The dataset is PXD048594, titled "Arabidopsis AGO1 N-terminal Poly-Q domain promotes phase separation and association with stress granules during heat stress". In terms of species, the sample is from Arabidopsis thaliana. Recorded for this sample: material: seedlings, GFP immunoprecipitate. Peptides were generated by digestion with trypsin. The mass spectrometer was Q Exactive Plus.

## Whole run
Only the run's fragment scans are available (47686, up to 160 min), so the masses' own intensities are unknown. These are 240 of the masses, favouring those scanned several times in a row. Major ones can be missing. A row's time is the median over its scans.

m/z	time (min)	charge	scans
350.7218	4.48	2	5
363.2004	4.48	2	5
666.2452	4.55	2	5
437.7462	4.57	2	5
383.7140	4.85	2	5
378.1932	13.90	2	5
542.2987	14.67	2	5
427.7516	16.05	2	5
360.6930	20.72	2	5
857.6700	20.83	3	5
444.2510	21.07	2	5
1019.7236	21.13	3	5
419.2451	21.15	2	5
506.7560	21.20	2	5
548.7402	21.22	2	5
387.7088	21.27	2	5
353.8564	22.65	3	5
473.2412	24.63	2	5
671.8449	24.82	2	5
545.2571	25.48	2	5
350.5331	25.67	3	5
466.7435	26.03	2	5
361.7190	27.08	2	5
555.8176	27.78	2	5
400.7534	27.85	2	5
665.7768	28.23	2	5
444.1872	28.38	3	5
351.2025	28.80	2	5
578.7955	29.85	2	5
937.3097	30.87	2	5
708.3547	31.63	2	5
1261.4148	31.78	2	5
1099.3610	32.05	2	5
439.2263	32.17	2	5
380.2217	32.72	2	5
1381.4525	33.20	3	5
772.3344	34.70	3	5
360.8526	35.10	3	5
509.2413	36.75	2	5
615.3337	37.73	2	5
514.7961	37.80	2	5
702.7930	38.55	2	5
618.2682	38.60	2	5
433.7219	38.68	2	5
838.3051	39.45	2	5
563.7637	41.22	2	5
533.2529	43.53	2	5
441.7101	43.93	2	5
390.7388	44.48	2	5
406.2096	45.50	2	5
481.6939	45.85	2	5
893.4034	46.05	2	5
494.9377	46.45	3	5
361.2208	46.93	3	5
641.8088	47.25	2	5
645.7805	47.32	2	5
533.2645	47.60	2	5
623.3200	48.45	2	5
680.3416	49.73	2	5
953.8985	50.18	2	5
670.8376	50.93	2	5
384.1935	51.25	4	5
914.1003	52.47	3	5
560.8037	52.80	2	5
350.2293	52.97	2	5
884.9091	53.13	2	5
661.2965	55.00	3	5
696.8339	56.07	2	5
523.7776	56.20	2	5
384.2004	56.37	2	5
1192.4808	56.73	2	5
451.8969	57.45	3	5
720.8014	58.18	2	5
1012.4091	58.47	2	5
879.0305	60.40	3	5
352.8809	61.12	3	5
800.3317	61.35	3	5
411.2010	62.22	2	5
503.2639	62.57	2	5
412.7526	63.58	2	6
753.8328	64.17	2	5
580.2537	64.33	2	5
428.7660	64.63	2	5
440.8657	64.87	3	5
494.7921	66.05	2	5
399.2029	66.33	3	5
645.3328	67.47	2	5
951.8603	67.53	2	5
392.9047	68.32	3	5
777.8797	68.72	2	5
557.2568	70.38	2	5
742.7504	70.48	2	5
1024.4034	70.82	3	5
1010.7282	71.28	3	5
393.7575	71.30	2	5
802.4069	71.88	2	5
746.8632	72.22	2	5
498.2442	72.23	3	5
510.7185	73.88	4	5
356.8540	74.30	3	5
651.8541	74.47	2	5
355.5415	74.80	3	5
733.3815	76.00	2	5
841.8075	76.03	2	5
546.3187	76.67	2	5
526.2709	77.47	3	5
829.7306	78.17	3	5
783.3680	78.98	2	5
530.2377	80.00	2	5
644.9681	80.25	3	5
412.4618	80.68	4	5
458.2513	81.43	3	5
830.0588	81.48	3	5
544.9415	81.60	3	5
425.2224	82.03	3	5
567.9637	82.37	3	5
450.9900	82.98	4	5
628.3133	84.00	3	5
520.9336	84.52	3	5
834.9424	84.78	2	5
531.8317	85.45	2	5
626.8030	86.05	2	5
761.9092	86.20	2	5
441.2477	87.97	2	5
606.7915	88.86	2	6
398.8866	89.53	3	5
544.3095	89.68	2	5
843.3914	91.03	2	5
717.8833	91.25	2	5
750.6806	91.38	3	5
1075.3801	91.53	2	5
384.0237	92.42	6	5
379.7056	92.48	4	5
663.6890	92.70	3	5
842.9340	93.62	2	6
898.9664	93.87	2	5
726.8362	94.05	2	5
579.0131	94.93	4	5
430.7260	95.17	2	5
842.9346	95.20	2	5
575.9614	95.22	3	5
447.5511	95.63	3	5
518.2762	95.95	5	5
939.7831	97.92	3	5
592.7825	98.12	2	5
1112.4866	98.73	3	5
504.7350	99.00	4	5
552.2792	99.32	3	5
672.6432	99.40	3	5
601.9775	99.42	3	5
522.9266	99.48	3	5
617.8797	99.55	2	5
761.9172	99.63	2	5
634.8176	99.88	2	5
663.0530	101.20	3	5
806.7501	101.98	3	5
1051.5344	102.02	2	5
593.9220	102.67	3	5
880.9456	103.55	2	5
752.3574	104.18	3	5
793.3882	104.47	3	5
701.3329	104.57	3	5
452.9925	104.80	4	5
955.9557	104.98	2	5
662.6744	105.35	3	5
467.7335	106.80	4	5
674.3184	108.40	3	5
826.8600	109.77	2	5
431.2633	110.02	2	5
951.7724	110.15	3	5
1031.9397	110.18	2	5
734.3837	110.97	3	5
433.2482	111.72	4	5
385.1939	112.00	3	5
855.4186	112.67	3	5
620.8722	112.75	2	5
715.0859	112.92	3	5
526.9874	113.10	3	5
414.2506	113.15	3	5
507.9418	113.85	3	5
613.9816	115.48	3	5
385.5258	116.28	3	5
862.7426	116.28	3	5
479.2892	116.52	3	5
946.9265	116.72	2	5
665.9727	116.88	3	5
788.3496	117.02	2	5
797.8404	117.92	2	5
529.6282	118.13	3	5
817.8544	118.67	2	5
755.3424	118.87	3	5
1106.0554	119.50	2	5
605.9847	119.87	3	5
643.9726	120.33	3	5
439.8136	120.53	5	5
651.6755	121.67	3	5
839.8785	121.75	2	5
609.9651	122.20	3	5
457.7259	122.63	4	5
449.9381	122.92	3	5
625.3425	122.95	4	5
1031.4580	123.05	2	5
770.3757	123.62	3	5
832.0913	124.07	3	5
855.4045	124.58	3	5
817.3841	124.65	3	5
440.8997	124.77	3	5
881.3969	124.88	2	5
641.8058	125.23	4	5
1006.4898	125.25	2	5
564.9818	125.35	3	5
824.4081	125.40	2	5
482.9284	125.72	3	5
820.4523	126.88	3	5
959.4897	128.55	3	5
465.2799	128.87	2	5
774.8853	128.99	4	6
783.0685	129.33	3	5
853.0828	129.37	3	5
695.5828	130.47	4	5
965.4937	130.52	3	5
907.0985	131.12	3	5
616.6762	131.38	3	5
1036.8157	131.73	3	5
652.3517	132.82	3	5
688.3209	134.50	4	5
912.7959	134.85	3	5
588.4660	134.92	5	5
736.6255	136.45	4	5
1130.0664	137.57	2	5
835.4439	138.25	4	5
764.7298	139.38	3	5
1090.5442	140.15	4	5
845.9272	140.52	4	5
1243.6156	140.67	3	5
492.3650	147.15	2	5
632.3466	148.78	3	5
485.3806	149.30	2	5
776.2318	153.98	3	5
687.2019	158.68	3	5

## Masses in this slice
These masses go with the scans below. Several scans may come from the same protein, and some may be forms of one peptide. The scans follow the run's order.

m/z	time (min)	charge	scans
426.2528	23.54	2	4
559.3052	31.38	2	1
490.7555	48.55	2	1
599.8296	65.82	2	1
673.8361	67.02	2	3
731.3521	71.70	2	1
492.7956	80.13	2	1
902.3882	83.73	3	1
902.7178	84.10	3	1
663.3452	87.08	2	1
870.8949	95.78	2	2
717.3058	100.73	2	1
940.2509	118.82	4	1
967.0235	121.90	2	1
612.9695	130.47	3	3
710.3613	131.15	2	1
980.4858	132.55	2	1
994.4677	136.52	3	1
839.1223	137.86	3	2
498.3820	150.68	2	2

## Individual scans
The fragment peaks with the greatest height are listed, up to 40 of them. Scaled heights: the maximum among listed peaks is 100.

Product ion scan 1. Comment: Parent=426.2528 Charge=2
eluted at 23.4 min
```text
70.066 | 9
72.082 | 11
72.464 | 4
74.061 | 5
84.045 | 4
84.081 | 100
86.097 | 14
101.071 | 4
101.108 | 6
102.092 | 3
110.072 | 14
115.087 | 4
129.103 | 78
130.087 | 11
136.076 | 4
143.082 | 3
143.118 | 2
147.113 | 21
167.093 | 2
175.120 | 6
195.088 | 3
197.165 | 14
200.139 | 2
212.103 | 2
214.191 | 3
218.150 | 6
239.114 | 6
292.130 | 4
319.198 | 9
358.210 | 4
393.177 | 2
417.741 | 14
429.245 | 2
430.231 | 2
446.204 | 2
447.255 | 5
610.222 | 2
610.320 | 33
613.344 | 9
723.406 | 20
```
Ions assigned: 74.061 -> immonium T | 84.045 -> immonium Q-NH3 | 84.081 -> immonium K-NH3 | 86.097 -> immonium L/I | 101.071 -> immonium Q | 101.108 -> a1 | 129.103 -> y1-H2O | 130.087 -> y1-NH3 | 136.076 -> immonium Y | 147.113 -> y1 | 200.139 -> y2-H2O | 214.191 -> a2 | 218.150 -> y2 | 319.198 -> y3 | 393.177 -> int YQT | 417.741 -> precursor-NH3 2+ | 429.245 -> y4-H2O | 430.231 -> y4-NH3 | 447.255 -> y4 | 610.320 -> y5 | 723.406 -> y6
Putative IDs: {"KIYQTAK": "99%"}

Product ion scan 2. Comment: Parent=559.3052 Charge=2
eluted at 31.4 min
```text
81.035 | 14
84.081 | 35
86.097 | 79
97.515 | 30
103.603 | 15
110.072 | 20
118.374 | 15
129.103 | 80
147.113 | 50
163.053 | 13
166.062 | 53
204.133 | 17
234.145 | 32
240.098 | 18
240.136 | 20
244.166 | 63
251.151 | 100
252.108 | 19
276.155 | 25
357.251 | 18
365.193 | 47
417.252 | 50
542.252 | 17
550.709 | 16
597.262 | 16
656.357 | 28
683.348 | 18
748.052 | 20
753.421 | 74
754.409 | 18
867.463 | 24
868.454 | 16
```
Ions assigned: 84.081 -> immonium K-NH3 | 86.097 -> immonium L/I | 110.072 -> immonium H | 129.103 -> y1-H2O | 147.113 -> y1 | 234.145 -> y2 | 251.151 -> b2 | 252.108 -> int HN | 365.193 -> b3 | 656.357 -> b6 | 753.421 -> y7 | 867.463 -> y8
Putative IDs: {"IHNPPPVESK": "99%"}

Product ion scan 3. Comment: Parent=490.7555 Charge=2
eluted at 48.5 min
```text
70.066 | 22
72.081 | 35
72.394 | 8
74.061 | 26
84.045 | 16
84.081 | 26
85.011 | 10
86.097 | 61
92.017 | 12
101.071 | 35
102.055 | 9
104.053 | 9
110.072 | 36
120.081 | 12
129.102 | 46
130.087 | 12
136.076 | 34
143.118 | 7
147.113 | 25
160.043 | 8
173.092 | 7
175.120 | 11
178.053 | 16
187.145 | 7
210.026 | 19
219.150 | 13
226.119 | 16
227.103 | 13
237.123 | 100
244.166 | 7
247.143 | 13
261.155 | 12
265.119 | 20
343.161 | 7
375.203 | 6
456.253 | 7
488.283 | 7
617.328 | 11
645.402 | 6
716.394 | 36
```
Ions assigned: 72.081 -> immonium V | 74.061 -> a1 | 84.045 -> immonium E-H2O | 84.081 -> immonium K-NH3 | 86.097 -> immonium L/I | 102.055 -> immonium E | 129.102 -> y1-H2O | 130.087 -> y1-NH3 | 136.076 -> immonium Y | 147.113 -> y1 | 237.123 -> a2 | 261.155 -> y2 | 265.119 -> b2 | 343.161 -> int VEN | 488.283 -> y4 | 617.328 -> y5 | 716.394 -> y6
Putative IDs: {"TYVENLNK": "99%"}

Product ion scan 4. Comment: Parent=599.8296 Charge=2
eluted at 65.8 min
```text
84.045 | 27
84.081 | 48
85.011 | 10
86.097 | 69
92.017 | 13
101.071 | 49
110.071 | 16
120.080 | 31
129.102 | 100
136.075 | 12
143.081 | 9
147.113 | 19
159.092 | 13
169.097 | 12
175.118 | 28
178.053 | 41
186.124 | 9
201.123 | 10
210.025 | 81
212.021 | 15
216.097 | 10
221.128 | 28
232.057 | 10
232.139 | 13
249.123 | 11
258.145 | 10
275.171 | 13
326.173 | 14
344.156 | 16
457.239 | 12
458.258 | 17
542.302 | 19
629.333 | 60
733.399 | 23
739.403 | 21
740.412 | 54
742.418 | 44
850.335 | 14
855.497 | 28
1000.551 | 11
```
Ions assigned: 84.045 -> immonium Q-NH3 | 86.097 -> immonium L/I | 101.071 -> immonium Q | 175.118 -> y1 | 216.097 -> b2 | 344.156 -> b3 | 457.239 -> b4 | 542.302 -> y5 | 629.333 -> y6 | 742.418 -> y7 | 855.497 -> y8
Putative IDs: {"NTQLISPVGNR": "99%"}

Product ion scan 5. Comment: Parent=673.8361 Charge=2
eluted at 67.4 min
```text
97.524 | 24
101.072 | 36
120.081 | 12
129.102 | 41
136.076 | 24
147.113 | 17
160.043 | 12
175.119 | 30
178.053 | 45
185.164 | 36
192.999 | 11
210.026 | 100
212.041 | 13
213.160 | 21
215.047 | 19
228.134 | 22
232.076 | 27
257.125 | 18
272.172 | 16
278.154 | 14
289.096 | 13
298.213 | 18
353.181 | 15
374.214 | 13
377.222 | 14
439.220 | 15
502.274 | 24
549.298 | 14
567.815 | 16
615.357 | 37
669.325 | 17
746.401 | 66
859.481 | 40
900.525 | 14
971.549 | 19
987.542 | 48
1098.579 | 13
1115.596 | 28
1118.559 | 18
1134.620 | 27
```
Ions assigned: 101.072 -> immonium Q | 175.119 -> y1 | 232.076 -> b2 | 374.214 -> y3 | 502.274 -> y4 | 615.357 -> y5 | 746.401 -> y6 | 859.481 -> y7 | 987.542 -> y8 | 1098.579 -> y9-NH3 | 1115.596 -> y9
Putative IDs: {"AC[Carbamidomethyl]QQLMLQQAR": "99%"}

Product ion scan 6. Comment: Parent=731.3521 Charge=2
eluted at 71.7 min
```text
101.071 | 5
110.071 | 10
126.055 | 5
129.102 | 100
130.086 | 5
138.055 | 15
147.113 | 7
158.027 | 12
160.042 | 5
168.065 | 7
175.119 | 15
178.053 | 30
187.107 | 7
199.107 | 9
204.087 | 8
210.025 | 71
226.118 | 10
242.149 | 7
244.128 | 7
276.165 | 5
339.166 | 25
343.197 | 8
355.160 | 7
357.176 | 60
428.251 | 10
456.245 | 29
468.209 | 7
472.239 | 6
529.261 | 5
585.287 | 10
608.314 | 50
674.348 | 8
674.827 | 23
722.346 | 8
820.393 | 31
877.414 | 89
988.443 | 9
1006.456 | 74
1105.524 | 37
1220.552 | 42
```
Ions assigned: 101.071 -> immonium Q | 175.119 -> y1 | 242.149 -> b2 | 244.128 -> int KD | 276.165 -> y2 | 339.166 -> b3-H2O | 343.197 -> int KDV | 357.176 -> b3 | 428.251 -> a4 | 456.245 -> b4 | 472.239 -> int KDVE | 585.287 -> b5 | 608.314 -> y5 | 674.827 -> y12 2+ | 722.346 -> precursor-H2O 2+ | 820.393 -> y7 | 877.414 -> y8 | 988.443 -> y9-H2O | 1006.456 -> y9 | 1105.524 -> y10 | 1220.552 -> y11
Putative IDs: {"[Acetyl]-AKDVEGPDGFQTR": "99%"}

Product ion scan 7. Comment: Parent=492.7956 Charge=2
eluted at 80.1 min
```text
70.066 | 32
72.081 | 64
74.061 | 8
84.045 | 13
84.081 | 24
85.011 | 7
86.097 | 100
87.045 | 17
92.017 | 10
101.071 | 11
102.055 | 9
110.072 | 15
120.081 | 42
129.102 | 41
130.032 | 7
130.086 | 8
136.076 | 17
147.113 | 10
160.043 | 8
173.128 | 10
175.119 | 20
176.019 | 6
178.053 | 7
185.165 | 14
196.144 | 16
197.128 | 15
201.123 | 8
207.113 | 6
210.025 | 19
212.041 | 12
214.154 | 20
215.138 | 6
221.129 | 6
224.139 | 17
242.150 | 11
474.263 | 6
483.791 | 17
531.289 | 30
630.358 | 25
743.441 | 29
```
Ions assigned: 72.081 -> immonium V | 84.045 -> immonium E-H2O | 86.097 -> immonium L/I | 101.071 -> a1 | 102.055 -> immonium E | 175.119 -> y1 | 214.154 -> a2 | 224.139 -> b2-H2O | 242.150 -> b2 | 474.263 -> y4 | 483.791 -> precursor-H2O 2+ | 531.289 -> y5 | 630.358 -> y6 | 743.441 -> y7
Putative IDs: {"QLIVGGLER": "99%"}

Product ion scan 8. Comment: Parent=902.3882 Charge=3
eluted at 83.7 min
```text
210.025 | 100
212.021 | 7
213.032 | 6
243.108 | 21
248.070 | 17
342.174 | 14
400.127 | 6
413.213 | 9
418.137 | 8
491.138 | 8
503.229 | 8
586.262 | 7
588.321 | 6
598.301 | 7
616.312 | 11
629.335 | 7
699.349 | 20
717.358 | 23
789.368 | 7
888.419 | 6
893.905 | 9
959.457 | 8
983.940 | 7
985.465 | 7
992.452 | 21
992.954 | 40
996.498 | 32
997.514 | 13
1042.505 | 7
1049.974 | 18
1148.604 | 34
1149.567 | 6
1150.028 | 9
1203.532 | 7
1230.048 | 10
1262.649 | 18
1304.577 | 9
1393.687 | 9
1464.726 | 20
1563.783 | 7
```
Ions assigned: 248.070 -> b2 | 491.138 -> b4-H2O | 629.335 -> y5 | 789.368 -> y6 | 983.940 -> y18-NH3 2+ | 992.452 -> y18 2+ | 992.954 -> y18 2+ M+1 | 1042.505 -> y9
Putative IDs: {"SC[Carbamidomethyl]C[Carbamidomethyl]TVNPGEELC[Carbamidomethyl]AANGPVC[Carbamidomethyl]PDRNK": "90%"}

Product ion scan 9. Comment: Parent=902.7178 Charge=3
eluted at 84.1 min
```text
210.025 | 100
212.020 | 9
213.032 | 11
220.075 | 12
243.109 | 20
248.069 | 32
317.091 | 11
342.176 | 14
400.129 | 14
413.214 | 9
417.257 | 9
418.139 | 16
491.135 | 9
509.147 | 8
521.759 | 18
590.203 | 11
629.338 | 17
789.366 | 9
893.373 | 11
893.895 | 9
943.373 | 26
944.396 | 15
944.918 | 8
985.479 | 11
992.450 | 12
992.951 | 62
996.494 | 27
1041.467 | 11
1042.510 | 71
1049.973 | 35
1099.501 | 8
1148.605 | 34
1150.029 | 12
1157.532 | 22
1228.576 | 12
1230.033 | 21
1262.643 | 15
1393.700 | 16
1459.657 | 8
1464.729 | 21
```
Against scan 8, this peptide measures about 0.99 Da heavier. The peaks in common include scan 8's b2, y5, y6 and y9. Shifted by that mass, divided by the ion's charge: that scan's y18 2+ to 992.951.
Ions assigned: 220.075 -> a2 | 248.069 -> b2 | 417.257 -> y3 | 418.139 -> int C[Carbamidomethyl]AAN[Deamidated] | 491.135 -> b4-H2O | 509.147 -> b4 | 521.759 -> y9 2+ | 590.203 -> b5-H2O | 629.338 -> y5 | 789.366 -> y6 | 985.479 -> y8 | 992.951 -> y18 2+ | 1041.467 -> y19-NH3 2+ | 1042.510 -> y9 | 1049.973 -> y19 2+ | 1099.501 -> y20 2+ | 1150.029 -> y21 2+ | 1157.532 -> y10 | 1228.576 -> y11 | 1230.033 -> y22 2+ | 1459.657 -> y13
Putative IDs: {"SC[Carbamidomethyl]C[Carbamidomethyl]TVNPGEELC[Carbamidomethyl]AAN[Deamidated]GPVC[Carbamidomethyl]PDRNK": "99%"}

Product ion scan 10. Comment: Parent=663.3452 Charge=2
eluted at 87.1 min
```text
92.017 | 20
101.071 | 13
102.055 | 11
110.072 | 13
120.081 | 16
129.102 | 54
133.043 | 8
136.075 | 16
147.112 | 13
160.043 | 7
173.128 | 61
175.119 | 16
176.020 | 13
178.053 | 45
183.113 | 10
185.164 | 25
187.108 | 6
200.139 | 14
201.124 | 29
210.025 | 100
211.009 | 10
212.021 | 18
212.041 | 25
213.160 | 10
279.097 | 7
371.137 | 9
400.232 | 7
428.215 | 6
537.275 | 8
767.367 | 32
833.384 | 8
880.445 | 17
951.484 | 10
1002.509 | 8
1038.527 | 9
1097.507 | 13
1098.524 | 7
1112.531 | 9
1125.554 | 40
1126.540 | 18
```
Ions assigned: 101.071 -> immonium Q | 120.081 -> immonium F | 133.043 -> immonium C(cam) | 136.075 -> immonium Y | 175.119 -> y1 | 400.232 -> y3 | 1097.507 -> y8
Putative IDs: {"KVC[Carbamidomethyl]YVQFPQR via the M+1 peak": "60%"}

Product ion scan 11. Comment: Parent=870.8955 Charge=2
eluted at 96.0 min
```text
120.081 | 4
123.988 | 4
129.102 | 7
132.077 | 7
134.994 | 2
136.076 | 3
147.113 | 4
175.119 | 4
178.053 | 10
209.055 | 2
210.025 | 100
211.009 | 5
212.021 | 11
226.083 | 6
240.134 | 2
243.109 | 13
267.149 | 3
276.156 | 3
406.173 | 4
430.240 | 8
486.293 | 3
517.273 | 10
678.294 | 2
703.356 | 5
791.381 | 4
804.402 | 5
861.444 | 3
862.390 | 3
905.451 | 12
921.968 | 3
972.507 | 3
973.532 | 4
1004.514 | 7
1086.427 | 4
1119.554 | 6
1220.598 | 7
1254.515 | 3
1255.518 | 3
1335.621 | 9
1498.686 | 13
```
Ions assigned: 136.076 -> immonium Y | 175.119 -> y1 | 226.083 -> b2-NH3 | 243.109 -> b2 | 406.173 -> b3 | 430.240 -> y4 | 517.273 -> y5 | 703.356 -> y6 | 804.402 -> y7 | 862.390 -> precursor-NH3 2+ | 905.451 -> y8 | 1004.514 -> y9 | 1119.554 -> y10 | 1220.598 -> y11 | 1335.621 -> y12 | 1498.686 -> y13
Putative IDs: {"NQYDTDVTTWSPTGR": "99%"}

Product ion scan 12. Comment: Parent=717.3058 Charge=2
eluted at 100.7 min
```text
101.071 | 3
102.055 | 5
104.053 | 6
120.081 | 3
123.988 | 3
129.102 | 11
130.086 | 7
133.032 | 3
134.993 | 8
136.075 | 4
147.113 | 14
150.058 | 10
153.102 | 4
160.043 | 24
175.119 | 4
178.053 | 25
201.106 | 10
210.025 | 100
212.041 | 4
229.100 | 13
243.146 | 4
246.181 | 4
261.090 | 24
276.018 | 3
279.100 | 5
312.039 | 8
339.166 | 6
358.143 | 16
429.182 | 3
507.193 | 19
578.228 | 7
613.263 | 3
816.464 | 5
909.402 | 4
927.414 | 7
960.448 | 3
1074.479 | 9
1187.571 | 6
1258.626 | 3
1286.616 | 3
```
Ions assigned: 101.071 -> immonium Q | 102.055 -> immonium E | 104.053 -> immonium M | 150.058 -> y1 | 261.090 -> y2-H2O | 279.100 -> y2 | 358.143 -> int PME | 429.182 -> int APME | 507.193 -> y4 | 578.228 -> y5 | 909.402 -> b11-H2O | 927.414 -> b11
Putative IDs: {"GGGVAGDQDVAPMEM": "90%"}

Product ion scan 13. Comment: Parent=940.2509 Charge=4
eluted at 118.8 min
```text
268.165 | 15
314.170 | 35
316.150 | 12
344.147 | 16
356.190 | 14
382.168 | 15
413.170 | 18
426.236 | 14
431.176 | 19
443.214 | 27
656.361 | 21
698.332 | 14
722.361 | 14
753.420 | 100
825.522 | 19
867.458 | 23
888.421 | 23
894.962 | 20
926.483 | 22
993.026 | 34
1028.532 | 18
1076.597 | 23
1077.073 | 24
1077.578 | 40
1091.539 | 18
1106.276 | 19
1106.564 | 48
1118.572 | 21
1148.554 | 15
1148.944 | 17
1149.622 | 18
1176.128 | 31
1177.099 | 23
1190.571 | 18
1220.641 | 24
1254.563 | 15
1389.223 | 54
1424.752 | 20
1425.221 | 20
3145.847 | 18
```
Ions assigned: 268.165 -> int PAV | 314.170 -> b3 | 316.150 -> int VES | 344.147 -> int DVE | 426.236 -> int PAKE | 431.176 -> int DVES | 443.214 -> b4 | 656.361 -> y6 | 698.332 -> b7 | 753.420 -> y7 | 867.458 -> y8 | 894.962 -> y16 2+ | 926.483 -> b19-H2O 2+ | 993.026 -> y18 2+ | 1028.532 -> y19 2+ | 1076.597 -> y31 3+ | 1077.073 -> y20 2+ | 1077.578 -> y20 2+ M+1 | 1118.572 -> y21-H2O 2+ | 1149.622 -> b12 | 1176.128 -> y22 2+
Putative IDs: {"VDVESPAVLAPAKEPTPAPVEVADEKIHNPPPVESK via the M+1 peak": "90%"}

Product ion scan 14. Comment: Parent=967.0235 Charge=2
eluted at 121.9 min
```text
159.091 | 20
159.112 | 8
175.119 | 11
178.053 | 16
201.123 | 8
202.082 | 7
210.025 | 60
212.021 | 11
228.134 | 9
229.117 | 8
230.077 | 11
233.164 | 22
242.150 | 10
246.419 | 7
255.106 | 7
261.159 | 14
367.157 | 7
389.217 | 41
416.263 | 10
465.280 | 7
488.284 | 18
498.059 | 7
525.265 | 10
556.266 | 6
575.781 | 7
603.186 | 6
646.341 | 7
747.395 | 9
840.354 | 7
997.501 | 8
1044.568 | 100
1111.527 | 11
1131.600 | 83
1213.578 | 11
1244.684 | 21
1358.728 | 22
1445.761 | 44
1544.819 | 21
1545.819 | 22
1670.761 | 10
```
Ions assigned: 175.119 -> y1 | 201.123 -> int LS | 202.082 -> int SN | 228.134 -> int QV | 233.164 -> a2 | 242.150 -> int LQ | 261.159 -> b2 | 389.217 -> b3 | 416.263 -> y3 | 488.284 -> b4 | 747.395 -> y6 | 1044.568 -> y9 | 1131.600 -> y10 | 1244.684 -> y11 | 1358.728 -> y12 | 1445.761 -> y13 | 1544.819 -> y14 | 1545.819 -> y14 M+1
Putative IDs: {"FLQVSNLSPSLTTEQLR": "99%"}

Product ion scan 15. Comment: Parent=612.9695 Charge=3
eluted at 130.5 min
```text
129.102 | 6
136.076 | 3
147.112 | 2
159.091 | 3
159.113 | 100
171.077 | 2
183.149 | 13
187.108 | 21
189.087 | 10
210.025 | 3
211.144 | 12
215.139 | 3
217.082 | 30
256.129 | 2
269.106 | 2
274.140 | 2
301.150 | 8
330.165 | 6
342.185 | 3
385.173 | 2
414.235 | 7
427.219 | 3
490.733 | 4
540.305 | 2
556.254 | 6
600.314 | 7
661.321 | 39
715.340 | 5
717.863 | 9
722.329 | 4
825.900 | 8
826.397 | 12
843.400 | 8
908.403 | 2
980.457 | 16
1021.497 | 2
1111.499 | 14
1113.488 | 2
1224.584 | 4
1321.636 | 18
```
Ions assigned: no ion series assigned
Putative IDs: no peptide assigned

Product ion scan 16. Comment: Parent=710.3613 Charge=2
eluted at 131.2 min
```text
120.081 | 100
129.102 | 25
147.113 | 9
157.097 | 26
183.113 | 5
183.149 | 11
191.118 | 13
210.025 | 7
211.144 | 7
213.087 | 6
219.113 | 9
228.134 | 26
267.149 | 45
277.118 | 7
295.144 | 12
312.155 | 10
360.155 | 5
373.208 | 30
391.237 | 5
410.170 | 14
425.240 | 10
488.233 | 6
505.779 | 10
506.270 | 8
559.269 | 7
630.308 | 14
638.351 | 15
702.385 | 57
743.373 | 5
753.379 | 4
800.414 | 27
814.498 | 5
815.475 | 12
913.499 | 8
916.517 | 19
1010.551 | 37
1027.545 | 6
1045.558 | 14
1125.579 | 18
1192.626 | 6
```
Ions assigned: 120.081 -> immonium F | 129.102 -> y1-H2O | 147.113 -> y1 | 183.149 -> int PL-CO | 211.144 -> int PL | 213.087 -> int DP | 267.149 -> a2 | 295.144 -> b2 | 360.155 -> int FDP | 373.208 -> y3 | 410.170 -> b3 | 488.233 -> y4 | 505.779 -> y10 2+ | 559.269 -> y5 | 630.308 -> y6 | 800.414 -> y8 | 913.499 -> y9 | 1010.551 -> y10 | 1125.579 -> y11
Putative IDs: {"FFDPLGLAADPEK": "99%"}

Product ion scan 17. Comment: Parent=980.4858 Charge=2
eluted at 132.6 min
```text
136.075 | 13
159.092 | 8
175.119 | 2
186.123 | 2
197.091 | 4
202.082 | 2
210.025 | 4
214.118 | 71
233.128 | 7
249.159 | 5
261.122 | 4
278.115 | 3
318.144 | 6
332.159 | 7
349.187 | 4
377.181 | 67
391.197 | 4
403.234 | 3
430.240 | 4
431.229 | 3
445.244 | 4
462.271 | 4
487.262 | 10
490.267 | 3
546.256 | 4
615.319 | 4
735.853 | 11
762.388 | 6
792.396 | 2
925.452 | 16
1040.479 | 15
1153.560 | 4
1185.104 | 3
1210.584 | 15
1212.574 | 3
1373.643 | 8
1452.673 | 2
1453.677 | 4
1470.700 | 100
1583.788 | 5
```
Ions assigned: 136.075 -> immonium Y | 175.119 -> y1 | 186.123 -> a2 | 197.091 -> b2-NH3 | 214.118 -> b2 | 233.128 -> int PY-CO | 261.122 -> int PY | 278.115 -> int NY | 318.144 -> int PYG | 349.187 -> a3 | 377.181 -> b3 | 391.197 -> int NYL | 430.240 -> y4 | 431.229 -> int LPYG | 462.271 -> a4 | 487.262 -> y5 | 490.267 -> b4 | 546.256 -> int PYGID | 615.319 -> y6 | 735.853 -> y13 2+ | 762.388 -> y7 | 792.396 -> y14 2+ | 925.452 -> y8 | 1040.479 -> y9 | 1153.560 -> y10 | 1210.584 -> y11 | 1373.643 -> y12 | 1453.677 -> y13-NH3 | 1470.700 -> y13 | 1583.788 -> y14
Putative IDs: {"VNYLPYGIDYFQGPTGR": "99%"}

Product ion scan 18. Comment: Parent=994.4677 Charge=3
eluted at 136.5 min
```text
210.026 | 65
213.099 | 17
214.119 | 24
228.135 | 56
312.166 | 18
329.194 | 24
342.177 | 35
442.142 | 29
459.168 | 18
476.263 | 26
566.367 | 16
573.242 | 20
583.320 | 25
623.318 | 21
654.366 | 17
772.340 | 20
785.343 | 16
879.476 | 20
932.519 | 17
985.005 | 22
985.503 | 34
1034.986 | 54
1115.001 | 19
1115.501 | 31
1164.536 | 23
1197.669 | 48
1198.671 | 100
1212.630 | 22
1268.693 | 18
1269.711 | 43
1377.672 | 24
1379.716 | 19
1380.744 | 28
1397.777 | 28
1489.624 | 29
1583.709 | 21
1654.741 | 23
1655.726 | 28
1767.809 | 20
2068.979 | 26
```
Ions assigned: 228.135 -> b2 | 342.177 -> b3 | 654.366 -> b6 | 1034.986 -> y19 2+ | 1115.001 -> y20 2+ | 1115.501 -> y20 2+ M+1 | 1164.536 -> y21 2+ | 1583.709 -> y14 | 1654.741 -> y15 | 1767.809 -> y16 | 2068.979 -> y19
Putative IDs: {"NINVNVVC[Carbamidomethyl]PGFIASDMTAELGEDMEKK": "90%"}

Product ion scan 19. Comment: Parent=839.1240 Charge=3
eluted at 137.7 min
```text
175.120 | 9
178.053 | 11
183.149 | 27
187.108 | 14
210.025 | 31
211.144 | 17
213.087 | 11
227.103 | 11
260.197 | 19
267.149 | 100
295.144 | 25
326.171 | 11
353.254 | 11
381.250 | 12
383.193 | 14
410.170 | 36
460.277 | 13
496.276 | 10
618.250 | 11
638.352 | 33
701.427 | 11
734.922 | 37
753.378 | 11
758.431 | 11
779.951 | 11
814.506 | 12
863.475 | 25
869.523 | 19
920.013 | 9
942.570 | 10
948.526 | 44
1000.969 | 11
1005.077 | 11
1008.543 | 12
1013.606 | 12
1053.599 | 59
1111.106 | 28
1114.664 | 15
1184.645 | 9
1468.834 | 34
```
Against scan 16, the neutral mass is about 1095.64 Da heavier. Shared peaks include scan 16's b2 and b3. Moved by the same mass, divided by the ion's charge: that scan's y3 to 1468.834 (y13 here), y10 2+ to 1053.599 (y20 2+ here).
Ions assigned: 183.149 -> int PL-CO | 211.144 -> int PL | 213.087 -> int DP | 227.103 -> int PE | 260.197 -> y2 | 267.149 -> a2 | 295.144 -> b2 | 326.171 -> int DPL | 381.250 -> int PLGL | 383.193 -> int DPLG | 410.170 -> b3 | 460.277 -> y4 | 701.427 -> y6 | 734.922 -> y13 2+ | 814.506 -> y7 | 863.475 -> y16 2+ | 920.013 -> y17 2+ | 942.570 -> y8 | 948.526 -> y18 2+ | 1005.077 -> y19 2+ | 1013.606 -> y9 | 1053.599 -> y20 2+ | 1111.106 -> y21 2+ | 1114.664 -> y10 | 1184.645 -> y22 2+ | 1468.834 -> y13
Putative IDs: {"FFDPLGLAADPEKTAQLQLAEIK": "90%"}

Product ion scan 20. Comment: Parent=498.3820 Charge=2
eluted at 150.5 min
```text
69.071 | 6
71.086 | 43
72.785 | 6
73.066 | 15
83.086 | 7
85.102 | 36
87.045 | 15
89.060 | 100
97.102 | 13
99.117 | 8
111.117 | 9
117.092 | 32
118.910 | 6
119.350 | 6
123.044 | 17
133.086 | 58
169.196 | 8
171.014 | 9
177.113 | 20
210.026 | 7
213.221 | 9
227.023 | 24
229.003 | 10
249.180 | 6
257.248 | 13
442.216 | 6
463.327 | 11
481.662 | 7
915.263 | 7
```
Ions assigned: no ion series assigned
Putative IDs: unidentified

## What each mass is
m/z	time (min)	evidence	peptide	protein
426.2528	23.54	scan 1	KIYQTAK	AT2S1
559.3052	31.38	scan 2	IHNPPPVESK	DBP
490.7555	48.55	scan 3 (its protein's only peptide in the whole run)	TYVENLNK	FSD2 (rests on one peptide)
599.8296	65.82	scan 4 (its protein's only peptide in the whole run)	NTQLISPVGNR	PWP2 (rests on one peptide)
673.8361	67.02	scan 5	AC[Carbamidomethyl]QQLMLQQAR	AT2S1
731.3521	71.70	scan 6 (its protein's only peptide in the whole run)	[Acetyl]-AKDVEGPDGFQTR	PIP2-3 (rests on one peptide)
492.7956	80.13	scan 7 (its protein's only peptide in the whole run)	QLIVGGLER	At3g11710 (rests on one peptide)
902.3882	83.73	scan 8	SC[Carbamidomethyl]C[Carbamidomethyl]TVNPGEELC[Carbamidomethyl]AANGPVC[Carbamidomethyl]PDRNK	At4g30140
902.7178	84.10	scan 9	SC[Carbamidomethyl]C[Carbamidomethyl]TVNPGEELC[Carbamidomethyl]AAN[Deamidated]GPVC[Carbamidomethyl]PDRNK	At4g30140
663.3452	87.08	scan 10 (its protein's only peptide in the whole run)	KVC[Carbamidomethyl]YVQFPQR via the M+1 peak (uncertain)	CESA7 (or a close relative), if the peptide is right (rests on one peptide)
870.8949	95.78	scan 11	NQYDTDVTTWSPTGR	PAF1 (or a close relative)
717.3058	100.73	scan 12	GGGVAGDQDVAPMEM	PAF1
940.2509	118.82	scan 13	VDVESPAVLAPAKEPTPAPVEVADEKIHNPPPVESK via the M+1 peak	DBP
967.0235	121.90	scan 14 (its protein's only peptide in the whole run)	FLQVSNLSPSLTTEQLR	hypothetical protein (A0A7G2ESJ9) (rests on one peptide)
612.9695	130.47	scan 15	unassigned	-
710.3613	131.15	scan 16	FFDPLGLAADPEK	LHCB4.1
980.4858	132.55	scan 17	VNYLPYGIDYFQGPTGR	At4g30140
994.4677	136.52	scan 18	NINVNVVC[Carbamidomethyl]PGFIASDMTAELGEDMEKK	At1g24360
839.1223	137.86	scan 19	FFDPLGLAADPEKTAQLQLAEIK	LHCB4.1
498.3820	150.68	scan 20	unassigned	-

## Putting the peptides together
- Scans 1 and 5: 2 peptides of 2S seed storage protein 1 (AT2S1, P15457). These scans cover residues 58-68 and 133-139 of its 164 residues.
- Scans 2 and 13: 2 peptides of Remorin (DBP, O80837). These scans cover residues 10-45 of its 190 residues.
- Scans 8, 9 and 17: 2 peptides of GDSL esterase/lipase At4g30140 (At4g30140, Q9SZW7). These scans cover residues 56-72 and 288-311 of its 348 residues.
- Scans 11 and 12: 2 peptides of Proteasome subunit alpha type-1-A (PAF1, P34066). These scans cover residues 4-18 and 264-278 of its 278 residues. 1 of the peptides could also come from a close relative.
- Scans 16 and 19: 2 peptides of Chlorophyll a-b binding protein CP29.1, chloroplastic (LHCB4.1, Q07473). These scans cover residues 222-244 of its 290 residues.